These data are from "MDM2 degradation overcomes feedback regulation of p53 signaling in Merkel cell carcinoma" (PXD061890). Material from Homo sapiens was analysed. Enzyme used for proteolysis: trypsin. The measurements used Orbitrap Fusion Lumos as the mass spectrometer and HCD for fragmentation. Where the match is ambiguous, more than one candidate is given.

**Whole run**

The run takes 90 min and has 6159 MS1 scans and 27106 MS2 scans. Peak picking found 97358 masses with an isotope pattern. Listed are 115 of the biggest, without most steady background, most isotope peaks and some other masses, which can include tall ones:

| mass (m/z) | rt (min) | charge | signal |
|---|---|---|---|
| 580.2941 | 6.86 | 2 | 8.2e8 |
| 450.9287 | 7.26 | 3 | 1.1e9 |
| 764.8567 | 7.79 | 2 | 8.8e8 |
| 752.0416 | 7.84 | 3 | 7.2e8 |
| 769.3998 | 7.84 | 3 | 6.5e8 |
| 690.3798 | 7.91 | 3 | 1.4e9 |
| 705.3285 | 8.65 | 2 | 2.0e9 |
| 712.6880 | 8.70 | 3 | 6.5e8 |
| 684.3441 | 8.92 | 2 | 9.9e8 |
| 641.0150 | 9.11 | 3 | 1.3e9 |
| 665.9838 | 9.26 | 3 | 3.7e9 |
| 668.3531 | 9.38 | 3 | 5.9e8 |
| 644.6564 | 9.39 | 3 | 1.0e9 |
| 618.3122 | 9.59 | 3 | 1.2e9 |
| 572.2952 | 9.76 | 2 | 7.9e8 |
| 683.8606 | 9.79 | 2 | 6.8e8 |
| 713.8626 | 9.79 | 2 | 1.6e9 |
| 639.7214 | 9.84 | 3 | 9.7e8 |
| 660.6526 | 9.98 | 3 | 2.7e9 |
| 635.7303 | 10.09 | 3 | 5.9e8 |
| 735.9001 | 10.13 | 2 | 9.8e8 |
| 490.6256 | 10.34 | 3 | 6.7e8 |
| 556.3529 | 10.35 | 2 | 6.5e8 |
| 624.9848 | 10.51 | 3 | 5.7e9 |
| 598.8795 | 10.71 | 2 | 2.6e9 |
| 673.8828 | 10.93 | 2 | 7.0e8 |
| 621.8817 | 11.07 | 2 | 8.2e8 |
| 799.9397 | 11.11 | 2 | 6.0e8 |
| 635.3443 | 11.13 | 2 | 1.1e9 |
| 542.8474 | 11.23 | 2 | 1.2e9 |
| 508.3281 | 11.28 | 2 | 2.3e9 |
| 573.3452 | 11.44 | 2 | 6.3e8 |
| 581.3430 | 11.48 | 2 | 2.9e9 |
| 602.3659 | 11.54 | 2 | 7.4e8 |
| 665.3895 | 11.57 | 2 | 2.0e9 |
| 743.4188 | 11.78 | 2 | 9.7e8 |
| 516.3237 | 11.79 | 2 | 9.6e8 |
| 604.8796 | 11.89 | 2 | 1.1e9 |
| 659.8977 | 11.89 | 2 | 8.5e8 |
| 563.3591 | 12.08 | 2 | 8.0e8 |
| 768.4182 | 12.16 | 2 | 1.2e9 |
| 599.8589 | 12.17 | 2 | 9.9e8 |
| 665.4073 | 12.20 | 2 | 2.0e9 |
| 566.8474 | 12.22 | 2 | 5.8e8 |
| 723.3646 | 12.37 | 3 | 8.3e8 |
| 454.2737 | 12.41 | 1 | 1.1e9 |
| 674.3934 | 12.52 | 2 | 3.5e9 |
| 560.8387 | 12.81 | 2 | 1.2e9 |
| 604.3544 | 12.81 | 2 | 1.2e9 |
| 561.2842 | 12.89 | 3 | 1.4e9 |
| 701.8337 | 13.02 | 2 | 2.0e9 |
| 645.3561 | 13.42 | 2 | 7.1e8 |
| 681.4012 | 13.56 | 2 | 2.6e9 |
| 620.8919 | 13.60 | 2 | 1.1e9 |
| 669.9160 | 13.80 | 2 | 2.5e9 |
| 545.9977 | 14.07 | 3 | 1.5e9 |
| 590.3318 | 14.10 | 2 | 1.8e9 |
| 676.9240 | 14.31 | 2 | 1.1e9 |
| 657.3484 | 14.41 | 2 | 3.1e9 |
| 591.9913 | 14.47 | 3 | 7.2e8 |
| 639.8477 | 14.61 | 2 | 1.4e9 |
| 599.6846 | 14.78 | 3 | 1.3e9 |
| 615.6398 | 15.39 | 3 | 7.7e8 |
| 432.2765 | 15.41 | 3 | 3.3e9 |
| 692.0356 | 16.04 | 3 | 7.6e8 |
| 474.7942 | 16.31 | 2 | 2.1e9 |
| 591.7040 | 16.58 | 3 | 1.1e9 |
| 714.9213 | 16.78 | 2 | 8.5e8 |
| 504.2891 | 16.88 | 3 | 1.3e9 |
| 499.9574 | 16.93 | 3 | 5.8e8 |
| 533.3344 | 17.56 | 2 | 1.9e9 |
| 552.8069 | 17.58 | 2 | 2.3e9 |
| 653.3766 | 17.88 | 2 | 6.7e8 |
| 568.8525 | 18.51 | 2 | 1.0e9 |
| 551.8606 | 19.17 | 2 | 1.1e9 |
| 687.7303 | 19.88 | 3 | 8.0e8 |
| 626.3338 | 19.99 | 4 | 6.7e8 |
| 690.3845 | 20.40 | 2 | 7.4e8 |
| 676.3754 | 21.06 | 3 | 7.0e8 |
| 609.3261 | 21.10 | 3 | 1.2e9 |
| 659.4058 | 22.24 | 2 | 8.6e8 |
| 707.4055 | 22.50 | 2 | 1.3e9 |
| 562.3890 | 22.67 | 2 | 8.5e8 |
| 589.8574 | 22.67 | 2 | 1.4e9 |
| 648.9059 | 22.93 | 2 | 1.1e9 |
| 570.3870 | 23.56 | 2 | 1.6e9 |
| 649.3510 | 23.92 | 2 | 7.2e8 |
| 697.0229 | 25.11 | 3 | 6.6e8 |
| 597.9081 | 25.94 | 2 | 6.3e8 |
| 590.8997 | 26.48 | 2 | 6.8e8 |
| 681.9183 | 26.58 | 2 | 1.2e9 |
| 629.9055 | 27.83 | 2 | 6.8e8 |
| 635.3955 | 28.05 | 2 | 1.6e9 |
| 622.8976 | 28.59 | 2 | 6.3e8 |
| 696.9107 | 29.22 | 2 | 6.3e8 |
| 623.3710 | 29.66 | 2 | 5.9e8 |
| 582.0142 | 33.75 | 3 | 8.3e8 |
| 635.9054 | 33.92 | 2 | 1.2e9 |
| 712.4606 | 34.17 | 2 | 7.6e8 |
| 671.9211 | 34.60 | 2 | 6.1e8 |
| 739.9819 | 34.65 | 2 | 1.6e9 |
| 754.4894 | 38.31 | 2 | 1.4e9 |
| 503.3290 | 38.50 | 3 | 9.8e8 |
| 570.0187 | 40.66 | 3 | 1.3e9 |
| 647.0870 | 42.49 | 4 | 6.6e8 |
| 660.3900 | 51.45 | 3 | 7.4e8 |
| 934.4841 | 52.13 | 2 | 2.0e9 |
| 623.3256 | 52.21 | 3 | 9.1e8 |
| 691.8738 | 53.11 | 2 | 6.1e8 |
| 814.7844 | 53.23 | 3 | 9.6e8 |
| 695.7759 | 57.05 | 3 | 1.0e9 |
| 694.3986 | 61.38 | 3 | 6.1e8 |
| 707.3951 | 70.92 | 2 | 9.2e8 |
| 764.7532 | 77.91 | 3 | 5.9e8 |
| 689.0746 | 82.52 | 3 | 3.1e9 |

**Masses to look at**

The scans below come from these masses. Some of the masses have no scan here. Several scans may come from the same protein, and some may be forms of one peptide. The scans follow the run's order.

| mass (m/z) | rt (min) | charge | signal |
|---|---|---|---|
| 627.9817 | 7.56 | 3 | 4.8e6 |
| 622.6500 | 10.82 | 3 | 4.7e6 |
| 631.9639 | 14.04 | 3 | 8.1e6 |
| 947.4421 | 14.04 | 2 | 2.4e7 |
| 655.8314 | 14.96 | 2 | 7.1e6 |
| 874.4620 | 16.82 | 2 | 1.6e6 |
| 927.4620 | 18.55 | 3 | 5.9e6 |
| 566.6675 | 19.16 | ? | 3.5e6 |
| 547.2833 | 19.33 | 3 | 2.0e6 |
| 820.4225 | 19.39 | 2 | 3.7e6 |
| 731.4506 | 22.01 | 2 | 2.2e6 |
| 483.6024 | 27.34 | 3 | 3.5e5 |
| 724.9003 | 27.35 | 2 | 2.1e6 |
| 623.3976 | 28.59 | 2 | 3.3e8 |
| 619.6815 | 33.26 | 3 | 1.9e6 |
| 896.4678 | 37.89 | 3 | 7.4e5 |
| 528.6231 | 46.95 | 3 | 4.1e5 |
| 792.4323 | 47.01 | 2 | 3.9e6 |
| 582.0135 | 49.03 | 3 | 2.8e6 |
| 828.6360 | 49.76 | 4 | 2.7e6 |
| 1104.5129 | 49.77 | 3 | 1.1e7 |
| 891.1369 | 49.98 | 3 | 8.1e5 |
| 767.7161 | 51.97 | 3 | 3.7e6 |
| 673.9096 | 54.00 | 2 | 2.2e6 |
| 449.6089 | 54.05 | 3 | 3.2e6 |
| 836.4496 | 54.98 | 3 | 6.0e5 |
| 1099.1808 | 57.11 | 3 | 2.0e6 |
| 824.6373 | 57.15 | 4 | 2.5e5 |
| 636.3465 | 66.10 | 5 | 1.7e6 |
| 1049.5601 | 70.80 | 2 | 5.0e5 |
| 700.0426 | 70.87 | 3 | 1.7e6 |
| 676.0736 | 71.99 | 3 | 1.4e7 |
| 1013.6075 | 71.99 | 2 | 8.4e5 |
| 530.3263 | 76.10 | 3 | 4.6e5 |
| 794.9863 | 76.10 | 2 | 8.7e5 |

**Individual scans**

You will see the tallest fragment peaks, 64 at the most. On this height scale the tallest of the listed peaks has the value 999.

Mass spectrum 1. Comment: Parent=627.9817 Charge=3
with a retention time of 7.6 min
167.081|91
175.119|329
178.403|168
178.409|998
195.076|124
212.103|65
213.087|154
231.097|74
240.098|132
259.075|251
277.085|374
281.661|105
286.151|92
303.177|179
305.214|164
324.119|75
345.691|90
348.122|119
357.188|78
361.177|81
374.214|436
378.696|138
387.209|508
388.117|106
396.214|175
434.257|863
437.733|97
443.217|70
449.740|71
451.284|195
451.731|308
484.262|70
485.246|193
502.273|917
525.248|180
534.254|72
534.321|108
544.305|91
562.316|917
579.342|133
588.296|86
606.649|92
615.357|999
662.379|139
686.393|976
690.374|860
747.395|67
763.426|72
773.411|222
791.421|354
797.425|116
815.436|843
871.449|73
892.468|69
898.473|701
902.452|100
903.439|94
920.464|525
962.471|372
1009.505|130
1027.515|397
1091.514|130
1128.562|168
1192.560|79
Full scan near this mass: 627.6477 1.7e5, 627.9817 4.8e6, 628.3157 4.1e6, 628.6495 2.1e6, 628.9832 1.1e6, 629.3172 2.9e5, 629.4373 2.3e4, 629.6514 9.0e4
Interpreted peaks: y1 at 175.119; y2 at 303.177; y3 at 374.214; y4 at 502.273; y5 at 615.357; y6 at 686.393; y7 at 815.436; y8 at 962.471; y9 at 1091.514; y10 at 1192.560; b1 at 434.257; b2 at 562.316; b3 at 690.374; b4 at 791.421; b5 at 920.464; y2-NH3 at 286.151; y3-NH3 at 357.188; y4-H2O at 484.262; y4-NH3 at 485.246; y7-H2O at 797.425; y8-CH4SO at 898.473; y9-CH4SO at 1027.515; y10-CH4SO at 1128.562; b2-H2O at 544.305; b4-H2O at 773.411; b5-H2O at 902.452; b5-NH3 at 903.439; a2 at 534.321; a3 at 662.379; a4 at 763.426; a5 at 892.468; p-CH4SO+++ at 606.649; TE-H2O internal at 213.087; TE internal at 231.097; EM(ox)-H2O internal at 259.075; EM(ox) internal at 277.085; M(ox)EA internal at 348.122; whole tag at 305.214
Call: (tmtpro)-EQQTEM(ox)EAIQAQR, very strong, 99%

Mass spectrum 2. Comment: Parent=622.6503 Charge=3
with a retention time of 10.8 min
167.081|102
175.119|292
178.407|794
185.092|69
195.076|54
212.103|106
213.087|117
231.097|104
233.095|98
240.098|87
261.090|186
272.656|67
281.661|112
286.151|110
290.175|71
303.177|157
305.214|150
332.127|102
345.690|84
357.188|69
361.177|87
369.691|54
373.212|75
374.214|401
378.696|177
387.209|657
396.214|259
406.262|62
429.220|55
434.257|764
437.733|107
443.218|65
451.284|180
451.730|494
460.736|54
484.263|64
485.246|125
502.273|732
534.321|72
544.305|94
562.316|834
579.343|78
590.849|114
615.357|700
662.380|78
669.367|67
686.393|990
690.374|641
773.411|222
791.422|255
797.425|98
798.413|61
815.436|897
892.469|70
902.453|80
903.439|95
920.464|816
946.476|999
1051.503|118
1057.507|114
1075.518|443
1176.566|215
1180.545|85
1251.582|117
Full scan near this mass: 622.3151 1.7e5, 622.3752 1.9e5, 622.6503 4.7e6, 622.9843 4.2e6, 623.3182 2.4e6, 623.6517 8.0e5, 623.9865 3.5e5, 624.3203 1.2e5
Compared with scan 1, this peptide measures about 15.99 Da lighter. Shared peaks include that scan's b5, y1, y2, y3, y4, y5, y6 and y7. Shifted by that mass: that scan's y8 to 946.476, y9 to 1075.518, y10 to 1176.566.
Interpreted peaks: y1 at 175.119; y2 at 303.177; y3 at 374.214; y4 at 502.273; y5 at 615.357; y6 at 686.393; y7 at 815.436; y8 at 946.476; y9 at 1075.518; y10 at 1176.566; b1 at 434.257; b2 at 562.316; b3 at 690.374; b4 at 791.422; b5 at 920.464; b6 at 1051.503; b7 at 1180.545; b8 at 1251.582; y2-NH3 at 286.151; y3-NH3 at 357.188; y4-H2O at 484.263; y4-NH3 at 485.246; y6-NH3 at 669.367; y7-H2O at 797.425; y7-NH3 at 798.413; y9-H2O at 1057.507; b2-H2O at 544.305; b4-H2O at 773.411; b5-H2O at 902.453; b5-NH3 at 903.439; a1 at 406.262; a2 at 534.321; a3 at 662.380; a5 at 892.469; TE-H2O internal at 213.087; TE internal at 231.097; EM-CO internal at 233.095; EM internal at 261.090; MEA internal at 332.127; whole tag at 305.214
Call: (tmtpro)-EQQTEMEAIQAQR, very strong, 99%

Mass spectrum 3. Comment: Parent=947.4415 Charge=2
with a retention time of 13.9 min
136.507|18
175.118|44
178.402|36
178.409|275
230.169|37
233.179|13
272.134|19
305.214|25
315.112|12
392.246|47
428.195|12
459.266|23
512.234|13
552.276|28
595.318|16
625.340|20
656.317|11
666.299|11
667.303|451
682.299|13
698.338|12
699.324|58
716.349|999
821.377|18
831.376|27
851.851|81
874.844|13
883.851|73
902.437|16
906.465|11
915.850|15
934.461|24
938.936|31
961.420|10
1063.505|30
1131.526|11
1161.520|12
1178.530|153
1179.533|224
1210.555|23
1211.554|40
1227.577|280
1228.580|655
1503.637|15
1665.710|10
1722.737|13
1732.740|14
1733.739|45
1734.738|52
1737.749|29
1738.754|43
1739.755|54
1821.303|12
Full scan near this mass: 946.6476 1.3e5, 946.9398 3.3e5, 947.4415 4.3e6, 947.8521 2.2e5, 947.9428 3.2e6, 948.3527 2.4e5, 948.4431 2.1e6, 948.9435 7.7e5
Interpreted peaks: y1 at 175.118; y4 at 459.266; y6 at 716.349; y7 at 831.376; y11 at 1227.577; b1 at 392.246; b2 at 552.276; b3 at 667.303; b5 at 821.377; b6 at 934.461; b7 at 1063.505; b8 at 1178.530; y2-NH3 at 272.134; y6-NH3 at 699.324; y11-NH3 at 1210.555; a6 at 906.465; PC(cam)G internal at 315.112; PC(cam)GL internal at 428.195; PGLED internal at 512.234; whole tag at 305.214
Call: (tmtpro)-SC(cam)DPGLEDPC(cam)GLNR, very strong, 99%

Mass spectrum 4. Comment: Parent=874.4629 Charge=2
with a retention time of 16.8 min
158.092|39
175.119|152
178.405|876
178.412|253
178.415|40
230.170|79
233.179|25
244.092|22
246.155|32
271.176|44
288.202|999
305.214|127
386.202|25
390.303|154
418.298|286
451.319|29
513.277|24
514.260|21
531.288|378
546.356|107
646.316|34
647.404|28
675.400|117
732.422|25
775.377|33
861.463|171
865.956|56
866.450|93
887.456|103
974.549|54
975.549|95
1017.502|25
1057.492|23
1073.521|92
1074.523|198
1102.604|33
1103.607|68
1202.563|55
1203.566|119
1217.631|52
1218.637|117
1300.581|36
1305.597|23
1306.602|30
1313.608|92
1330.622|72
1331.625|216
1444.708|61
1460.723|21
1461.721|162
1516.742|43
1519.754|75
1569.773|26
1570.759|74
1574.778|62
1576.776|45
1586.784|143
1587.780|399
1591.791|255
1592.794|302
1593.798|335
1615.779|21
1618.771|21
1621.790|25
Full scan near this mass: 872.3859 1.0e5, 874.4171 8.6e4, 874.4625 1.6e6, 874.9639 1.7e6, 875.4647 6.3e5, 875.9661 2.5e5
Interpreted peaks: y1 at 175.119; y2 at 288.202; y4 at 531.288; y5 at 646.316; y7 at 887.456; y9 at 1073.521; y10 at 1202.563; y11 at 1330.622; b1 at 418.298; b2 at 546.356; b3 at 675.400; b4 at 732.422; b5 at 861.463; b6 at 974.549; b7 at 1102.604; b8 at 1217.631; b10 at 1460.723; y1-NH3 at 158.092; y2-NH3 at 271.176; y3-NH3 at 386.202; y4-H2O at 513.277; y4-NH3 at 514.260; a1 at 390.303; a3 at 647.404; QD internal at 244.092; whole tag at 305.214
Call: (tmtpro)-IQEGEIQDQDLR, very strong, 99%

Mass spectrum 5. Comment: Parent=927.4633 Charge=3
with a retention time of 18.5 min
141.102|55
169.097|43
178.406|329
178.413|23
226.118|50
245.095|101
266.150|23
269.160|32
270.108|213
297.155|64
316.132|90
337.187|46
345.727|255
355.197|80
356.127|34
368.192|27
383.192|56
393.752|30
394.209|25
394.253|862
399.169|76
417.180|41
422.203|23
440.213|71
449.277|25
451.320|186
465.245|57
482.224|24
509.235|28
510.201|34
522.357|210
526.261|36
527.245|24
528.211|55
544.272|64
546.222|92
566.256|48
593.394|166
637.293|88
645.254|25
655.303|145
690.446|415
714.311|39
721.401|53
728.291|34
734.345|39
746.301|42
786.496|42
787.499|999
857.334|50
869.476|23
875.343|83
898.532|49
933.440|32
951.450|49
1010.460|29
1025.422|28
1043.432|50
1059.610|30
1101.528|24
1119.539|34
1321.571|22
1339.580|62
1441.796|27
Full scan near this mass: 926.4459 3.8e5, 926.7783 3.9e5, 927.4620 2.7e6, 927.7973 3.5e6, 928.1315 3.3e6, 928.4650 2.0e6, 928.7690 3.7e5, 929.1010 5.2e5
Interpreted peaks: y1 at 451.320; y2 at 522.357; y3 at 593.394; y4 at 690.446; y4++ at 345.727; y5 at 787.499; y5++ at 394.253; y8 at 1059.610; y12 at 1441.796; y12++ at 721.401; y16++ at 869.476; b6 at 645.254; b7 at 746.301; b8 at 875.343; b10 at 1043.432; b14 at 1339.580; y6-NH3 at 898.532; b7-H2O at 728.291; b8-H2O at 857.334; b10-H2O at 1025.422; b14-H2O at 1321.571; PA-CO internal at 141.102; PA internal at 169.097; QP internal at 226.118; PM(ox) internal at 245.095; PAP internal at 266.150; PGD internal at 270.108; APAG internal at 297.155; PM(ox)A internal at 316.132; PAPA internal at 337.187; PGDL internal at 383.192; QPPA internal at 394.209; PM(ox)AT internal at 417.180; PGDLG internal at 440.213; PAPAGA internal at 465.245; PGDLGS internal at 527.245; PM(ox)ATE internal at 546.222
Call: AEEPM(ox)ATEPAPAGAPGDLGSQPPAAK(tmtpro), strong, 85%

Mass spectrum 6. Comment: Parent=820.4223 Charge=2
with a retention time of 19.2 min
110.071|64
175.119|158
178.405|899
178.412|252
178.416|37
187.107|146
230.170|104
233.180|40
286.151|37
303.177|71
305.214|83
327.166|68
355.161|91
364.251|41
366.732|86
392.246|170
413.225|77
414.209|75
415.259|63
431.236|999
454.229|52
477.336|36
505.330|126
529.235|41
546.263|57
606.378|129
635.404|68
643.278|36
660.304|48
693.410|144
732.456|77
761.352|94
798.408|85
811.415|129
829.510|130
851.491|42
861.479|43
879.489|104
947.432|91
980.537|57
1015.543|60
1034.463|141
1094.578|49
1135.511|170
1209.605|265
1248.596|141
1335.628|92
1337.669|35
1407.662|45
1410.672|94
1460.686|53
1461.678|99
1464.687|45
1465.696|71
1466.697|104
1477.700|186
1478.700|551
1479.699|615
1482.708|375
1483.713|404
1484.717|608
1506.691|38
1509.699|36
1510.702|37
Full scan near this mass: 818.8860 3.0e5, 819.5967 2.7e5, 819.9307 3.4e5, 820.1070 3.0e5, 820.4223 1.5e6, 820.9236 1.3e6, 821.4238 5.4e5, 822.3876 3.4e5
Interpreted peaks: y1 at 175.119; y3 at 303.177; y4 at 431.236; y5 at 546.263; y6 at 660.304; y7 at 761.352; y8 at 947.432; y9 at 1034.463; y10 at 1135.511; y11 at 1248.596; b1 at 392.246; b2 at 505.330; b3 at 606.378; b4 at 693.410; b5 at 879.489; b6 at 980.537; b7 at 1094.578; b8 at 1209.605; b9 at 1337.669; y3-NH3 at 286.151; y4-H2O at 413.225; y4-NH3 at 414.209; y5-NH3 at 529.235; y6-NH3 at 643.278; b5-H2O at 861.479; a1 at 364.251; a2 at 477.336; a5 at 851.491; p-H2O++ at 811.415; whole tag at 305.214
Call: (tmtpro)-SLTSWTNDQGAR, very strong, 99%

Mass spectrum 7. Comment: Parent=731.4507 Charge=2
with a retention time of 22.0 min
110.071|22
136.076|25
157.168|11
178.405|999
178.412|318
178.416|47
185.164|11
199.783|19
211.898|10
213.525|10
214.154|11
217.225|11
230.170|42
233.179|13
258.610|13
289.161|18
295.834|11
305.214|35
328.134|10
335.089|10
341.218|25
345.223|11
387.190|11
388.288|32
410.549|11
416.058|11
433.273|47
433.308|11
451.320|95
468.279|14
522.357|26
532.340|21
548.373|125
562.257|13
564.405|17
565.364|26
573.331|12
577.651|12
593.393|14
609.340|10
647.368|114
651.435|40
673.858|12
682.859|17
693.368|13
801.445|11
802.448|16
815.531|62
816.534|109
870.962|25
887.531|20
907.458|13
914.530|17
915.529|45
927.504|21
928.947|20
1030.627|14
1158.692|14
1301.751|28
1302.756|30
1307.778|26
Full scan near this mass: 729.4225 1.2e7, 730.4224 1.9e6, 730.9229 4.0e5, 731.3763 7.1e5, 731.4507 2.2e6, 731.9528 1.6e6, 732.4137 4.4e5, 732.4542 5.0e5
Interpreted peaks: y1 at 451.320; y2 at 548.373; y5 at 815.531; b1 at 433.273; b2 at 532.340; b3 at 647.368; b5 at 801.445; b6 at 914.530; y1-H2O at 433.308; whole tag at 305.214
Call: (tmtpro)-QVDPGLPK(tmtpro), very strong, 99%

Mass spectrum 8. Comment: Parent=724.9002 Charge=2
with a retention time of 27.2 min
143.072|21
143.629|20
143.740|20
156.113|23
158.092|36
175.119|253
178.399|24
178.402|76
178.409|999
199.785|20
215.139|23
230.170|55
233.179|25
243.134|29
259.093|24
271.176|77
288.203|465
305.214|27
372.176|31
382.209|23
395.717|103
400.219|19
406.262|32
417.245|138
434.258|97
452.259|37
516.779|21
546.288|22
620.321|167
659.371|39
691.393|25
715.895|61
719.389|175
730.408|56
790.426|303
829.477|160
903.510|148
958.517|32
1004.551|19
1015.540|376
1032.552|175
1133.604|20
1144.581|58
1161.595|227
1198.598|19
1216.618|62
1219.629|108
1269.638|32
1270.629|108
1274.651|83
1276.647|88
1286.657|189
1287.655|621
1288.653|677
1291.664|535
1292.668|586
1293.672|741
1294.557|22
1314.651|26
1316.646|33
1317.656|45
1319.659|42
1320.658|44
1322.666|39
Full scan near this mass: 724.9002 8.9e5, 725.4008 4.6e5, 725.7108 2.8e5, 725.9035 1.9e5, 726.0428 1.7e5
Interpreted peaks: y1 at 175.119; y2 at 288.203; y3 at 417.245; y4 at 546.288; y5 at 659.371; y6 at 730.408; y7 at 829.477; y8 at 958.517; y9 at 1015.540; b1 at 434.258; b3 at 620.321; b4 at 719.389; b5 at 790.426; b6 at 903.510; b7 at 1032.552; b8 at 1161.595; y1-NH3 at 158.092; y2-NH3 at 271.176; y3-NH3 at 400.219; a1 at 406.262; a4 at 691.393; a7 at 1004.551; a8 at 1133.604; p-H2O++ at 715.895; LEE internal at 372.176; whole tag at 305.214
Call: (tmtpro)-EGEVALEELR, very strong, 99%

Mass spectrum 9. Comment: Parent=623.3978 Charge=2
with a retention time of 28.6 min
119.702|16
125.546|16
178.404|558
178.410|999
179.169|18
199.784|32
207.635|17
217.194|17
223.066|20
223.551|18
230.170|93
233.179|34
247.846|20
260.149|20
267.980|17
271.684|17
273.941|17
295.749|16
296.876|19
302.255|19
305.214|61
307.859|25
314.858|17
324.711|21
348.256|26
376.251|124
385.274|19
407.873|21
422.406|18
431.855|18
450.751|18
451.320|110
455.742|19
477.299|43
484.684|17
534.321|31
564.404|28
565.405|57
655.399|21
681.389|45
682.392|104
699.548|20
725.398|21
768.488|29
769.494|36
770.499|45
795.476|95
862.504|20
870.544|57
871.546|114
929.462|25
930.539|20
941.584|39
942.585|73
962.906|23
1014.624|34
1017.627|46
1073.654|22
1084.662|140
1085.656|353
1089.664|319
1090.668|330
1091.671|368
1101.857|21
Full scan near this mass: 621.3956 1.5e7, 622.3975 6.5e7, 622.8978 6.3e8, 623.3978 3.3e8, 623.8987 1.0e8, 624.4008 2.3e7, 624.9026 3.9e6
Interpreted peaks: none made
Call: no confident match

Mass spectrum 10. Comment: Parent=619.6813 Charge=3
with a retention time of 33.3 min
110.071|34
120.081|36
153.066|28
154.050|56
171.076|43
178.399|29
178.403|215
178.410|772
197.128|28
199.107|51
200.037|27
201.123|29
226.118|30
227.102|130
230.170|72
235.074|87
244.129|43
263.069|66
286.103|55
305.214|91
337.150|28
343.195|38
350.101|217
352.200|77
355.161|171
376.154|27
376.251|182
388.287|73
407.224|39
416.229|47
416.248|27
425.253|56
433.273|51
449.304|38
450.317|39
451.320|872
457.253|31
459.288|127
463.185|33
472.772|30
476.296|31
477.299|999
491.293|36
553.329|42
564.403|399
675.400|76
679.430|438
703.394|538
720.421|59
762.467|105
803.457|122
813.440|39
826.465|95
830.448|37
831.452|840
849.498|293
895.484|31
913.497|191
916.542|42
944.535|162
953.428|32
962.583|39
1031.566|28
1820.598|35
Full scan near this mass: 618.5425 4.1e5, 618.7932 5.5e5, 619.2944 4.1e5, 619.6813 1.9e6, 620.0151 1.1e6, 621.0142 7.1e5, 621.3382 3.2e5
Interpreted peaks: none made
Call: none found

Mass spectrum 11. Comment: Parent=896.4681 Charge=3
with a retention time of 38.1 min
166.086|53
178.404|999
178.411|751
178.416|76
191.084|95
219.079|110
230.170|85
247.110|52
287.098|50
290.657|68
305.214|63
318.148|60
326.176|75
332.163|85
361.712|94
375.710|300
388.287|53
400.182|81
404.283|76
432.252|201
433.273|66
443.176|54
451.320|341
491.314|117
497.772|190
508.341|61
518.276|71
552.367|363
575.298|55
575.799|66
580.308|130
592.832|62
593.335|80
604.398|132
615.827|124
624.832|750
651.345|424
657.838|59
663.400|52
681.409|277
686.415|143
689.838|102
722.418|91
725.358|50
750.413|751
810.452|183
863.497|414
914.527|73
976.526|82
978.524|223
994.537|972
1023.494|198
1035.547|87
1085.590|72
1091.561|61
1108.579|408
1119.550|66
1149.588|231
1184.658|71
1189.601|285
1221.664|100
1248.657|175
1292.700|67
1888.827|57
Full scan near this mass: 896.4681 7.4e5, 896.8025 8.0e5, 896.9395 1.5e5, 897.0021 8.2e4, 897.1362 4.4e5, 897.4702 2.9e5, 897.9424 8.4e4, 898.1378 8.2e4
Interpreted peaks: y1 at 451.320; y2 at 552.367; y3 at 681.409; y4 at 810.452; y6 at 994.537; y6++ at 497.772; y7 at 1108.579; y8 at 1221.664; y9 at 1292.700; b2 at 433.273; b3 at 580.308; b4 at 651.345; b5 at 750.413; b6 at 863.497; b7 at 978.524; b8 at 1035.547; b9 at 1149.588; b10 at 1248.657; y3-H2O at 663.400; y6-H2O at 976.526; y7-NH3 at 1091.561; y18-NH3++ at 1119.550; b5-CH4SO at 686.415; b7-CH4SO at 914.527; b9-CH4SO at 1085.590; b10-CH4SO at 1184.658; a5 at 722.418; AM(ox)-CO internal at 191.084; AM(ox) internal at 219.079; VM(ox) internal at 247.110; DGN internal at 287.098; M(ox)AV internal at 318.148; M(ox)AI internal at 332.163; IDGN internal at 400.182; PSEE internal at 443.176; whole tag at 305.214
Call: (tmtpro)-GAM(ox)AVIDGNVM(ox)AINPSEETK(tmtpro), very strong, 99%

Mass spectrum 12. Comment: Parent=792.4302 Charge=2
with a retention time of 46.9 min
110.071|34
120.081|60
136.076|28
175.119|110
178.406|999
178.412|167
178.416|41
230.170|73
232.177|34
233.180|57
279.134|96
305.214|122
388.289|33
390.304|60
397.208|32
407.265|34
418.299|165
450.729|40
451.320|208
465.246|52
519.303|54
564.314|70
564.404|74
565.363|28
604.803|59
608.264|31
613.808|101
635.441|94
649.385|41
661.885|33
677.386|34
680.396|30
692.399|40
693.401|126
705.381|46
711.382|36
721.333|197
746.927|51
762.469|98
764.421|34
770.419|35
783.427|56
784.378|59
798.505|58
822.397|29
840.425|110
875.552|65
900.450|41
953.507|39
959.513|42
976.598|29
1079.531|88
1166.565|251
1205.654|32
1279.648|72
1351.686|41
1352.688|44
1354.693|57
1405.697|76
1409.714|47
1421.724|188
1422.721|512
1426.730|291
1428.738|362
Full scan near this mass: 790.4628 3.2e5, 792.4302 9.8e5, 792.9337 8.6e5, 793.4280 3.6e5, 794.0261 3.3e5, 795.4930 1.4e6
Interpreted peaks: y1 at 175.119; y4 at 608.264; y6 at 822.397; y9 at 1079.531; y10 at 1166.565; b1 at 418.299; b4 at 649.385; b5 at 762.469; b6 at 875.552; b7 at 976.598; a1 at 390.304; p-H2O++ at 783.427; whole tag at 305.214
Call: (tmtpro)-LSGSLLTC(cam)C(cam)LR, very strong, 99%

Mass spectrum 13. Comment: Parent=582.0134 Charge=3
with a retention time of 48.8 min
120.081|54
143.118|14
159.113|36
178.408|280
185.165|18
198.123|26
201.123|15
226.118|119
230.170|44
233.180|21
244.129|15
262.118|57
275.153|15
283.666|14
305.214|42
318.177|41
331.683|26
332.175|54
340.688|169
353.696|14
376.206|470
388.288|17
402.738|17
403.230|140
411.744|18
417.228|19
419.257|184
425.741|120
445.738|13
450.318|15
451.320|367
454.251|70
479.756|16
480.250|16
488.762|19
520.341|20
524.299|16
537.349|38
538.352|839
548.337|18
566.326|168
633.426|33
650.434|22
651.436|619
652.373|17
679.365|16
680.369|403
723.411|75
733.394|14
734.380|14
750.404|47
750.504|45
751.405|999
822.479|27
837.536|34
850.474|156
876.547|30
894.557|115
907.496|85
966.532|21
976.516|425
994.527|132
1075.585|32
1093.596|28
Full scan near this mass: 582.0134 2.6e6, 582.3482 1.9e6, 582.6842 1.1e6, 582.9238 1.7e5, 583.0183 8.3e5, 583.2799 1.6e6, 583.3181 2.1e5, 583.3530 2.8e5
Interpreted peaks: y1 at 451.320; y2 at 538.352; y3 at 651.436; y4 at 750.504; y5 at 837.536; y6 at 894.557; b1 at 419.257; b2 at 566.326; b3 at 680.369; b4 at 751.405; b5 at 850.474; b6 at 907.496; b7 at 994.527; b8 at 1093.596; y2-H2O at 520.341; y3-H2O at 633.426; y6-H2O at 876.547; b4-H2O at 733.394; b4-NH3 at 734.380; b7-H2O at 976.516; b8-H2O at 1075.585; a3 at 652.373; a4 at 723.411; a5 at 822.479; a7 at 966.532; LS internal at 201.123; VGS-H2O internal at 226.118; VGS internal at 244.129; FN internal at 262.118; F immonium at 120.081; whole tag at 305.214
Call: (tmtpro)-NFNAVGSVLSK(tmtpro), very strong, 99%

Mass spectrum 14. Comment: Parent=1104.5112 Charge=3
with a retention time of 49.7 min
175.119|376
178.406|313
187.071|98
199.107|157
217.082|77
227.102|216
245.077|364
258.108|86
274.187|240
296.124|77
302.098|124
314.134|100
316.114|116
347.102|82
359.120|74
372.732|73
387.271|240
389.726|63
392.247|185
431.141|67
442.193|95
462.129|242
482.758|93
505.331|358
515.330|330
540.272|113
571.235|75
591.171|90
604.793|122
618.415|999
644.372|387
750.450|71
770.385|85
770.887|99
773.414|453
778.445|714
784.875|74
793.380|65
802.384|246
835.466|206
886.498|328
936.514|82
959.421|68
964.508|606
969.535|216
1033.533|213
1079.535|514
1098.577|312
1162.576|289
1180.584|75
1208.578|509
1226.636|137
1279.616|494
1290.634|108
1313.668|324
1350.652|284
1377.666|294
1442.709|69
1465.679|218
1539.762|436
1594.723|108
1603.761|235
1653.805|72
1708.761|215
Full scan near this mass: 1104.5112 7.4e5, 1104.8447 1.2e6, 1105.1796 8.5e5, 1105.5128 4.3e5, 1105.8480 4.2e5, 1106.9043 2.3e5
Interpreted peaks: y1 at 175.119; y2 at 274.187; y3 at 387.271; y4 at 515.330; y5 at 644.372; y6 at 773.414; y7 at 886.498; y8 at 1033.533; y9 at 1162.576; y10 at 1290.634; y11 at 1377.666; y13 at 1603.761; y13++ at 802.384; b1 at 392.247; b2 at 505.331; b3 at 618.415; b4 at 778.445; b5 at 835.466; b6 at 964.508; b7 at 1079.535; b8 at 1208.578; b9 at 1279.616; b10 at 1350.652; b11 at 1465.679; b12 at 1594.723; b13 at 1708.761; y8-CH4SO at 969.535; y9-CH4SO at 1098.577; y10-CH4SO at 1226.636; y11-CH4SO at 1313.668; y12-CH4SO at 1442.709; y13-CH4SO at 1539.762; y13-CH4SO++ at 770.385; y13-H2O++ at 793.380; y14-CH4SO at 1653.805; a4 at 750.450; a6 at 936.514; a8 at 1180.584; GE internal at 187.071; PE-CO internal at 199.107; ES internal at 217.082; PE internal at 227.102; ED internal at 245.077; QE internal at 258.108; PES-H2O internal at 296.124; GED internal at 302.098; PES internal at 314.134; DEA internal at 316.114; C(cam)GE internal at 347.102; DEN internal at 359.120; GEDE internal at 431.141; PESQ internal at 442.193; C(cam)GED internal at 462.129; PESQE internal at 571.235; y13-CH4SO++ isotope at 770.887
Call: (tmtpro)-SLLC(cam)GEDEAADENPESQEM(ox)LEEQLVR, very strong, 99%

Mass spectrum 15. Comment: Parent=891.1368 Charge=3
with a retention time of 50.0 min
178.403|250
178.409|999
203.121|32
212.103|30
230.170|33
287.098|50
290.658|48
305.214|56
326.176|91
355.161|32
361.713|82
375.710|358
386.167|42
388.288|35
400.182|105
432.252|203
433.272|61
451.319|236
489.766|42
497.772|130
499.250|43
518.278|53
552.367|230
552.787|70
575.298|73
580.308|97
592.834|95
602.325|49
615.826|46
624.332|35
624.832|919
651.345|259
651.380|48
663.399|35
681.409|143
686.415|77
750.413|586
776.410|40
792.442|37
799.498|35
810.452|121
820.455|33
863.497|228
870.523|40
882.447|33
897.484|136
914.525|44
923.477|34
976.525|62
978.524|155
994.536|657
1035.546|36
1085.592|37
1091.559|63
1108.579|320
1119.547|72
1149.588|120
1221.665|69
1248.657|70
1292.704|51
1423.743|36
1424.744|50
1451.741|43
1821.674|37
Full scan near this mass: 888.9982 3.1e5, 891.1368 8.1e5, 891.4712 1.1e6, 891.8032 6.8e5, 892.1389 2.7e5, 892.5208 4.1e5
Against scan 11, this peptide measures about 15.99 Da lighter. Shared peaks include scan 11's y2, y3, y4, y6, y6++, y7, y8 and y9.
Interpreted peaks: y1 at 451.319; y2 at 552.367; y3 at 681.409; y4 at 810.452; y5 at 897.484; y6 at 994.536; y6++ at 497.772; y7 at 1108.579; y8 at 1221.665; y9 at 1292.704; y10 at 1423.743; b2 at 433.272; b3 at 580.308; b4 at 651.345; b5 at 750.413; b6 at 863.497; b7 at 978.524; b8 at 1035.546; b9 at 1149.588; b10 at 1248.657; y3-H2O at 663.399; y4-H2O at 792.442; y6-H2O at 976.525; y7-NH3 at 1091.559; y8-H2O++ at 602.325; b5-CH4SO at 686.415; b6-CH4SO at 799.498; b7-CH4SO at 914.525; b9-CH4SO at 1085.592; NP internal at 212.103; DGN internal at 287.098; DGNV internal at 386.167; IDGN internal at 400.182; whole tag at 305.214; y10 isotope at 1424.744
Call: (tmtpro)-GAM(ox)AVIDGNVMAINPSEETK(tmtpro), very strong, 99%

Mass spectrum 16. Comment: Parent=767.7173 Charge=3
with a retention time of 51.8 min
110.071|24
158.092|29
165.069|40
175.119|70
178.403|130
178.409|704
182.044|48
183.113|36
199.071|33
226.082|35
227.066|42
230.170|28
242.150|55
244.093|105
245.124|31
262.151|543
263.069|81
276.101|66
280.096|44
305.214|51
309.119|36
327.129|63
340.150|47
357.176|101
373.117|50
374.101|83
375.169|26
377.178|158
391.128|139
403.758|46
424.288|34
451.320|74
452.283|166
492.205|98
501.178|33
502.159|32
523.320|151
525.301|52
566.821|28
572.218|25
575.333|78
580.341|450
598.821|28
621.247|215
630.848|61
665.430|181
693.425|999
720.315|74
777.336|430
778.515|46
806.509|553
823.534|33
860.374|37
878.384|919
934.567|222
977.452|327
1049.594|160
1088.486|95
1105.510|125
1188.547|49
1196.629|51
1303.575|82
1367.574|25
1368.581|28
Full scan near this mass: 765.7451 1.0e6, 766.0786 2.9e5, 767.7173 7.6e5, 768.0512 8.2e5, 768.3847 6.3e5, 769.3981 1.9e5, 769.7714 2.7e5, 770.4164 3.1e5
Interpreted peaks: y1 at 175.119; y2 at 262.151; y3 at 377.178; y4 at 492.205; y5 at 621.247; y6 at 720.315; y7 at 777.336; y8 at 878.384; y9 at 977.452; y10 at 1105.510; y12 at 1367.574; b1 at 452.283; b2 at 523.320; b3 at 580.341; b4 at 693.425; b5 at 806.509; b6 at 934.567; b7 at 1049.594; b8 at 1196.629; y1-NH3 at 158.092; y2-NH3 at 245.124; y8-H2O at 860.374; y10-NH3 at 1088.486; y11-CH4SO at 1188.547; y12-CH4SO at 1303.575; a1 at 424.288; a4 at 665.430; a5 at 778.515; LQ internal at 242.150; QD internal at 244.093; DM(ox) internal at 263.069; M(ox)Q internal at 276.101; LQD internal at 357.176; M(ox)QV internal at 375.169; QDM(ox) internal at 391.128; whole tag at 305.214; y12 isotope at 1368.581
Call: (tmtpro)-FAGLLQDM(ox)QVTGVEDDSR, very strong, 99%

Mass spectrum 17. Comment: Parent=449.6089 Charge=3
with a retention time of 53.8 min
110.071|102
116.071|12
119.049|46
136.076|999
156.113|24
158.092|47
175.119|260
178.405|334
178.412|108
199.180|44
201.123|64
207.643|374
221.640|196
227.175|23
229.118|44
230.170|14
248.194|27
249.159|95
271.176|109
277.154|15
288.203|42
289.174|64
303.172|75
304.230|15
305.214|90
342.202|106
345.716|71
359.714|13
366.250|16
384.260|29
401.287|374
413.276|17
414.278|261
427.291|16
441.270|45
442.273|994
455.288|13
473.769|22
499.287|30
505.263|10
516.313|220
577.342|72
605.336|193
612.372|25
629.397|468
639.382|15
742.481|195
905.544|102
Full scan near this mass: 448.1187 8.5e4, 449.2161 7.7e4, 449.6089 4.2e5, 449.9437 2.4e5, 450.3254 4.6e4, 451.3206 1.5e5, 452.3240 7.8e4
Interpreted peaks: y1 at 175.119; y2 at 288.203; y3 at 401.287; y4 at 516.313; y5 at 629.397; y6 at 742.481; y7 at 905.544; b1 at 442.273; b1++ at 221.640; b2 at 605.336; b2++ at 303.172; b3++ at 359.714; b5++ at 473.769; y1-NH3 at 158.092; y2-NH3 at 271.176; y3-NH3 at 384.260; y4-NH3 at 499.287; y5-NH3 at 612.372; a1 at 414.278; a2 at 577.342; IL-CO internal at 199.180; LD-CO internal at 201.123; IL internal at 227.175; LD internal at 229.118; YI-CO internal at 249.159; YI internal at 277.154; ILD internal at 342.202; ILDL internal at 455.288; YILD internal at 505.263; H immonium at 110.071; Y immonium at 136.076; whole tag at 305.214
Call: (tmtpro)-HYILDLLR, very strong, 99%

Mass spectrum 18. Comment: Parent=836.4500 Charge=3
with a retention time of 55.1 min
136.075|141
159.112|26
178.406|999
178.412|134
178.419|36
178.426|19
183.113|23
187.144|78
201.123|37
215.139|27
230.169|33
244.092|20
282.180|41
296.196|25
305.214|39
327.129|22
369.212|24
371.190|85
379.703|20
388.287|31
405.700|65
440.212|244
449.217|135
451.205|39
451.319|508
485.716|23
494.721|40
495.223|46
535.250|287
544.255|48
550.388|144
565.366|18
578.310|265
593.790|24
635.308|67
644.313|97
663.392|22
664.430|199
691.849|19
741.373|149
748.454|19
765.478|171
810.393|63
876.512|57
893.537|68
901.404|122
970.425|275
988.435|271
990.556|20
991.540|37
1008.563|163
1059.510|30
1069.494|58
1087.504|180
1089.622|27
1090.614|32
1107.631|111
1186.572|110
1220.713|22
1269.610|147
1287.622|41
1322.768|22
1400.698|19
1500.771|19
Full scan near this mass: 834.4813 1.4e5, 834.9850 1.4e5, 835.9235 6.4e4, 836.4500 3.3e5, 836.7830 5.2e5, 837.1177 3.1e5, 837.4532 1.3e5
Interpreted peaks: y1 at 451.319; y2 at 550.388; y3 at 664.430; y4 at 765.478; y5 at 893.537; y6 at 1008.563; y7 at 1107.631; y8 at 1220.713; b3 at 578.310; b4 at 741.373; b5 at 901.404; b6 at 988.435; b7 at 1087.504; b8 at 1186.572; b9 at 1287.622; b10 at 1400.698; y4-NH3 at 748.454; y5-NH3 at 876.512; y6-H2O at 990.556; y6-NH3 at 991.540; y7-H2O at 1089.622; y7-NH3 at 1090.614; b6-H2O at 970.425; b7-H2O at 1069.494; b9-H2O at 1269.610; a7 at 1059.510; VT-H2O internal at 183.113; TI-CO internal at 187.144; VT internal at 201.123; TI internal at 215.139; DQ internal at 244.092; Y immonium at 136.075; whole tag at 305.214
Call: (tmtpro)-GTDYC(cam)SVVTIVDQTNVK(tmtpro), very strong, 99%

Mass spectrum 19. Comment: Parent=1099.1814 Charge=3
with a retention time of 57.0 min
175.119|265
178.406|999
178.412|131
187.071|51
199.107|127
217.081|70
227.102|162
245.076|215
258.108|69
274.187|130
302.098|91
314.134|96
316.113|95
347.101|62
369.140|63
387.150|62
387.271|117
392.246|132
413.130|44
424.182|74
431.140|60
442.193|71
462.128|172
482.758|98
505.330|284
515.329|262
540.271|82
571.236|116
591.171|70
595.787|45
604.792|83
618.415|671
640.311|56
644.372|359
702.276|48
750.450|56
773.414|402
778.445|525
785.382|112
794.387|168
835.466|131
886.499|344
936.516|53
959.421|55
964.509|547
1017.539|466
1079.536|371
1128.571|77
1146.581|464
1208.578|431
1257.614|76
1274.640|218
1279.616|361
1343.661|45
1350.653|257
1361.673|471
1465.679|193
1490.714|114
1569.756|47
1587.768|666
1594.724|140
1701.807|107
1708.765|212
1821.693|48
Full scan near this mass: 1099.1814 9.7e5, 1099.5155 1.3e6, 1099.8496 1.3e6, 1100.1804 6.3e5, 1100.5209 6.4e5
Compared with scan 14, this peptide measures about 15.99 Da lighter. Recurring here: scan 14's b13, y1, y2, y3, y4, y5, y6 and y7. Moved by the same mass: scan 14's y8 to 1017.539, y9 to 1146.581, y10 to 1274.640, y11 to 1361.673, y13 to 1587.768.
Interpreted peaks: y1 at 175.119; y2 at 274.187; y3 at 387.271; y4 at 515.329; y5 at 644.372; y6 at 773.414; y7 at 886.499; y8 at 1017.539; y9 at 1146.581; y10 at 1274.640; y11 at 1361.673; y12 at 1490.714; y13 at 1587.768; y13++ at 794.387; y14 at 1701.807; b1 at 392.246; b2 at 505.330; b3 at 618.415; b4 at 778.445; b5 at 835.466; b6 at 964.509; b7 at 1079.536; b8 at 1208.578; b9 at 1279.616; b10 at 1350.653; b11 at 1465.679; b12 at 1594.724; b13 at 1708.765; y9-H2O at 1128.571; y10-NH3 at 1257.614; y11-H2O at 1343.661; y13-H2O at 1569.756; y13-H2O++ at 785.382; a4 at 750.450; a6 at 936.516; GE internal at 187.071; PE-CO internal at 199.107; ES internal at 217.081; PE internal at 227.102; ED internal at 245.076; QE internal at 258.108; GED internal at 302.098; PES internal at 314.134; DEA internal at 316.113; C(cam)GE internal at 347.101; EEQ-H2O internal at 369.140; EEQ internal at 387.150; GEDE internal at 431.140; PESQ internal at 442.193; C(cam)GED internal at 462.128; PESQE internal at 571.236; PESQEM internal at 702.276
Call: (tmtpro)-SLLC(cam)GEDEAADENPESQEMLEEQLVR, very strong, 99%

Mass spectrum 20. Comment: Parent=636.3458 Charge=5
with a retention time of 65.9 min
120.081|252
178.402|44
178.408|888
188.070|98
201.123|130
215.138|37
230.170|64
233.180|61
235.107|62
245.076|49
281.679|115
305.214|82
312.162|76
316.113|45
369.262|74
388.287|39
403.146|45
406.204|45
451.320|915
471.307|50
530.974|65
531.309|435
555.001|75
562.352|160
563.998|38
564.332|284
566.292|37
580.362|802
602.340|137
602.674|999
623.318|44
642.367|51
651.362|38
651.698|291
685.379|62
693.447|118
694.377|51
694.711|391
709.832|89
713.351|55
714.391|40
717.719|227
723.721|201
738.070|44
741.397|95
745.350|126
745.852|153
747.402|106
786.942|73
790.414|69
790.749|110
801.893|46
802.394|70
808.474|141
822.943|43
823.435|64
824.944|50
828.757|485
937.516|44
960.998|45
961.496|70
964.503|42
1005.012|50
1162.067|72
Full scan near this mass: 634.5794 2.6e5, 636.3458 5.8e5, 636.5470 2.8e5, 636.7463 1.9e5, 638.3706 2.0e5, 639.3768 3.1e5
Interpreted peaks: none made
Call: none found

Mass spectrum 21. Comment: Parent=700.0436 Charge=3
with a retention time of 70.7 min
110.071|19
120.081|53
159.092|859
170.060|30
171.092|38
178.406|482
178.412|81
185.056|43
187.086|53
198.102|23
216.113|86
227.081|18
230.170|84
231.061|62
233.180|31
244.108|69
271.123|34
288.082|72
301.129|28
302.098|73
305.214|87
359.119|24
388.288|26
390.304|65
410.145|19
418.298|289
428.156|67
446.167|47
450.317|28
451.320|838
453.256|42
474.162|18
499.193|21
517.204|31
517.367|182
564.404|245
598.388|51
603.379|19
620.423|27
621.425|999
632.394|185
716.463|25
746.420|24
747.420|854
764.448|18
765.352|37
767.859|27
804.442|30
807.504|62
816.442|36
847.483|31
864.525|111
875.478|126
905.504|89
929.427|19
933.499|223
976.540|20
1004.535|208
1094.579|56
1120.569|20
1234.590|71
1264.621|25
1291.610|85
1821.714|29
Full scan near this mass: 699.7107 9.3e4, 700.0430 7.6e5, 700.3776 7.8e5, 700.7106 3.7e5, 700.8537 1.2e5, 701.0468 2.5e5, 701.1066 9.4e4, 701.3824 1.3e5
Interpreted peaks: y1 at 451.320; y2 at 564.404; y3 at 621.425; y4 at 807.504; y5 at 864.525; y7 at 1094.579; b1 at 418.298; b2 at 517.367; b3 at 632.394; b4 at 747.420; b5 at 933.499; b6 at 1004.535; b8 at 1234.590; b9 at 1291.610; a1 at 390.304; a5 at 905.504; a6 at 976.540; GW-CO internal at 216.113; DD internal at 231.061; GW internal at 244.108; N(deam)DG internal at 288.082; GWG internal at 301.129; AN(deam)D internal at 302.098; AN(deam)DG internal at 359.119; N(deam)DGW internal at 474.162; W immonium at 159.092; whole tag at 305.214
Call: (tmtpro)-IVDDWAN(deam)DGWGLK(tmtpro), strong, 95%

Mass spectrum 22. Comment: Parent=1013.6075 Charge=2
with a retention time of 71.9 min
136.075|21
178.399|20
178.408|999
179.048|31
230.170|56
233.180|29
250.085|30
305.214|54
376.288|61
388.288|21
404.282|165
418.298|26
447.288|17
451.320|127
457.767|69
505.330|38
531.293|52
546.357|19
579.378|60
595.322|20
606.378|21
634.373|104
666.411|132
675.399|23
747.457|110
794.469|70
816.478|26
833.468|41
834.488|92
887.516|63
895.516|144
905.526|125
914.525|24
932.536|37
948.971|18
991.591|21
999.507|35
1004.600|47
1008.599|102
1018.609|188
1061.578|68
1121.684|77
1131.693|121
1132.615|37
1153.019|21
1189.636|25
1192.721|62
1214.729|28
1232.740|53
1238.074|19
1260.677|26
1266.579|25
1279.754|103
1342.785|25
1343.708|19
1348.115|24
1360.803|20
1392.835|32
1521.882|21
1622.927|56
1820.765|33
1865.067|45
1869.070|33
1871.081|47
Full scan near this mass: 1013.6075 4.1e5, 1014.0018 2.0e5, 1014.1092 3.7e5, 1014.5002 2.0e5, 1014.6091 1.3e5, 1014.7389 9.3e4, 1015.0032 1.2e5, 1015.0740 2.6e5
Interpreted peaks: y1 at 451.320; y2 at 579.378; y3 at 666.411; y4 at 794.469; y5 at 895.516; y6 at 1008.599; y7 at 1121.684; y8 at 1192.721; y9 at 1279.754; y10 at 1392.835; y11 at 1521.882; y12 at 1622.927; b1 at 404.282; b2 at 505.330; b3 at 634.373; b4 at 747.457; b5 at 834.488; b6 at 905.526; b7 at 1018.609; b8 at 1131.693; b9 at 1232.740; b10 at 1360.803; b5-H2O at 816.478; b6-H2O at 887.516; b9-H2O at 1214.729; b10-H2O at 1342.785; a1 at 376.288; a3 at 606.378; p-H2O++ at 1004.600; whole tag at 305.214
Call: (tmtpro)-VTELSALLTQSQK(tmtpro), very strong, 99%

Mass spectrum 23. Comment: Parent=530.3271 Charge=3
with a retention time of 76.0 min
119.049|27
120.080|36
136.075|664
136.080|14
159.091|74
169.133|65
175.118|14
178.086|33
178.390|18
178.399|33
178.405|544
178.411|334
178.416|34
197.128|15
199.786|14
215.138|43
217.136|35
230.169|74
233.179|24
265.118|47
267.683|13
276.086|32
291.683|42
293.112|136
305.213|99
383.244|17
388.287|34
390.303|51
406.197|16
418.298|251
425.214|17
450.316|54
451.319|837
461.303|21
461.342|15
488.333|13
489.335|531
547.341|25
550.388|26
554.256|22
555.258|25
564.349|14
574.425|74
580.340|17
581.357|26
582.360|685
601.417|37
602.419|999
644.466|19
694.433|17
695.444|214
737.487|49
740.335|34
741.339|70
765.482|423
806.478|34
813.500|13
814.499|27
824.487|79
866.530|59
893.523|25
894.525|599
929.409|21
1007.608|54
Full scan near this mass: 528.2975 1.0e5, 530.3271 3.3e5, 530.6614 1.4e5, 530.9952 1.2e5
Interpreted peaks: y1 at 451.319; y2 at 582.360; y2++ at 291.683; y3 at 695.444; y4 at 824.487; b1 at 418.298; b2 at 489.335; b3 at 602.419; b4 at 765.482; b5 at 894.525; b6 at 1007.608; y2-H2O at 564.349; y4-H2O at 806.478; a1 at 390.303; a2 at 461.342; a3 at 574.425; a4 at 737.487; a5 at 866.530; YE-CO internal at 265.118; YE internal at 293.112; LYE internal at 406.197; Y immonium at 136.075; whole tag at 305.213
Call: (tmtpro)-IALYELMK(tmtpro), very strong, 99%

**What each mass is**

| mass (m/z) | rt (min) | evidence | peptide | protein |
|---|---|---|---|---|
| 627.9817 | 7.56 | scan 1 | (tmtpro)-EQQTEM(ox)EAIQAQR | CEP250 |
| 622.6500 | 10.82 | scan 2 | (tmtpro)-EQQTEMEAIQAQR | CEP250 |
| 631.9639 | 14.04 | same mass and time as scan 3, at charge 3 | (tmtpro)-SC(cam)DPGLEDPC(cam)GLNR | XPO5 |
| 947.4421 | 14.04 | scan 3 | (tmtpro)-SC(cam)DPGLEDPC(cam)GLNR | XPO5 |
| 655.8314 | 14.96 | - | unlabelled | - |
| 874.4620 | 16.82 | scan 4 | (tmtpro)-IQEGEIQDQDLR | CEP250 |
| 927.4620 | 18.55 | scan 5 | AEEPM(ox)ATEPAPAGAPGDLGSQPPAAK(tmtpro) | CLUH |
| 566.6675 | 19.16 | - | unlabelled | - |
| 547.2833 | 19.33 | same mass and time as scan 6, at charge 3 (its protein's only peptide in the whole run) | (tmtpro)-SLTSWTNDQGAR | ZC3HAV1 (rests on one peptide) |
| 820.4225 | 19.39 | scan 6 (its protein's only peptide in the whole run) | (tmtpro)-SLTSWTNDQGAR | ZC3HAV1 (rests on one peptide) |
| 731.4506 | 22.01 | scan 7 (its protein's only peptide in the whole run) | (tmtpro)-QVDPGLPK(tmtpro) | VAV3 (rests on one peptide) |
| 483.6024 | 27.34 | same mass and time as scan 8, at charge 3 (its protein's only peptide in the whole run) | (tmtpro)-EGEVALEELR | TUFT1 (rests on one peptide) |
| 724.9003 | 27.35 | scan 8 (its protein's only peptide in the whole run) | (tmtpro)-EGEVALEELR | TUFT1 (rests on one peptide) |
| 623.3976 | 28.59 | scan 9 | unlabelled | - |
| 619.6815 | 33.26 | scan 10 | unlabelled | - |
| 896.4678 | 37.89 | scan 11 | (tmtpro)-GAM(ox)AVIDGNVM(ox)AINPSEETK(tmtpro) | CLUH |
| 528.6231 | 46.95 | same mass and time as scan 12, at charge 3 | (tmtpro)-LSGSLLTC(cam)C(cam)LR | CEP250 |
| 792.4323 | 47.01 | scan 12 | (tmtpro)-LSGSLLTC(cam)C(cam)LR | CEP250 |
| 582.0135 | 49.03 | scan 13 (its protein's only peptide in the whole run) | (tmtpro)-NFNAVGSVLSK(tmtpro) | VPS33A (rests on one peptide) |
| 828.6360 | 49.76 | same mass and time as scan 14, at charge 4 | (tmtpro)-SLLC(cam)GEDEAADENPESQEM(ox)LEEQLVR | XPO5 |
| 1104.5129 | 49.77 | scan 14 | (tmtpro)-SLLC(cam)GEDEAADENPESQEM(ox)LEEQLVR | XPO5 |
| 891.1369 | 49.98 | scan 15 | (tmtpro)-GAM(ox)AVIDGNVMAINPSEETK(tmtpro) | CLUH |
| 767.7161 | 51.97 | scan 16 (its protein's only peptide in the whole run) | (tmtpro)-FAGLLQDM(ox)QVTGVEDDSR | CLEC16A (rests on one peptide) |
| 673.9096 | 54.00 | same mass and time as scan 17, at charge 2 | (tmtpro)-HYILDLLR | CLUH |
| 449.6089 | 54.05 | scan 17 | (tmtpro)-HYILDLLR | CLUH |
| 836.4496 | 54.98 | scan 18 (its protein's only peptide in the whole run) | (tmtpro)-GTDYC(cam)SVVTIVDQTNVK(tmtpro) | POT1 (rests on one peptide) |
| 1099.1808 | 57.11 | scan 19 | (tmtpro)-SLLC(cam)GEDEAADENPESQEMLEEQLVR | XPO5 |
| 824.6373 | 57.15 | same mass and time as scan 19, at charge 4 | (tmtpro)-SLLC(cam)GEDEAADENPESQEMLEEQLVR | XPO5 |
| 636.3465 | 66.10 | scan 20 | unlabelled | - |
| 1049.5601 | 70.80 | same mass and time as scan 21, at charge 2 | (tmtpro)-IVDDWAN(deam)DGWGLK(tmtpro) | CANX |
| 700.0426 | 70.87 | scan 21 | (tmtpro)-IVDDWAN(deam)DGWGLK(tmtpro) | CANX |
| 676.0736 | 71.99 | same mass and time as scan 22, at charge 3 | (tmtpro)-VTELSALLTQSQK(tmtpro) | CEP250 |
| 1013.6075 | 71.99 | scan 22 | (tmtpro)-VTELSALLTQSQK(tmtpro) | CEP250 |
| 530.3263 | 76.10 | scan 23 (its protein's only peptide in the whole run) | (tmtpro)-IALYELMK(tmtpro) | CLASP2 (rests on one peptide) |
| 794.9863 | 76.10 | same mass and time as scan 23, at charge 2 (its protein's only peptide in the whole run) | (tmtpro)-IALYELMK(tmtpro) | CLASP2 (rests on one peptide) |

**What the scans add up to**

- Scans 1, 2, 4, 12 and 22: 4 peptides of Centrosome-associated protein CEP250 (CEP250, Q9BV73). These scans cover residues 212-222, 285-297, 893-905 and 2021-2032 of its 2442 residues.
- Scans 3, 14 and 19: 2 peptides of Exportin-5 (XPO5, Q9HAV4). These scans cover residues 705-718 and 938-963 of its 1204 residues.
- Scans 5, 11, 15 and 17: 3 peptides of Clustered mitochondria protein homolog (CLUH, O75153). These scans cover residues 396-415, 561-568 and 1276-1301 of its 1309 residues.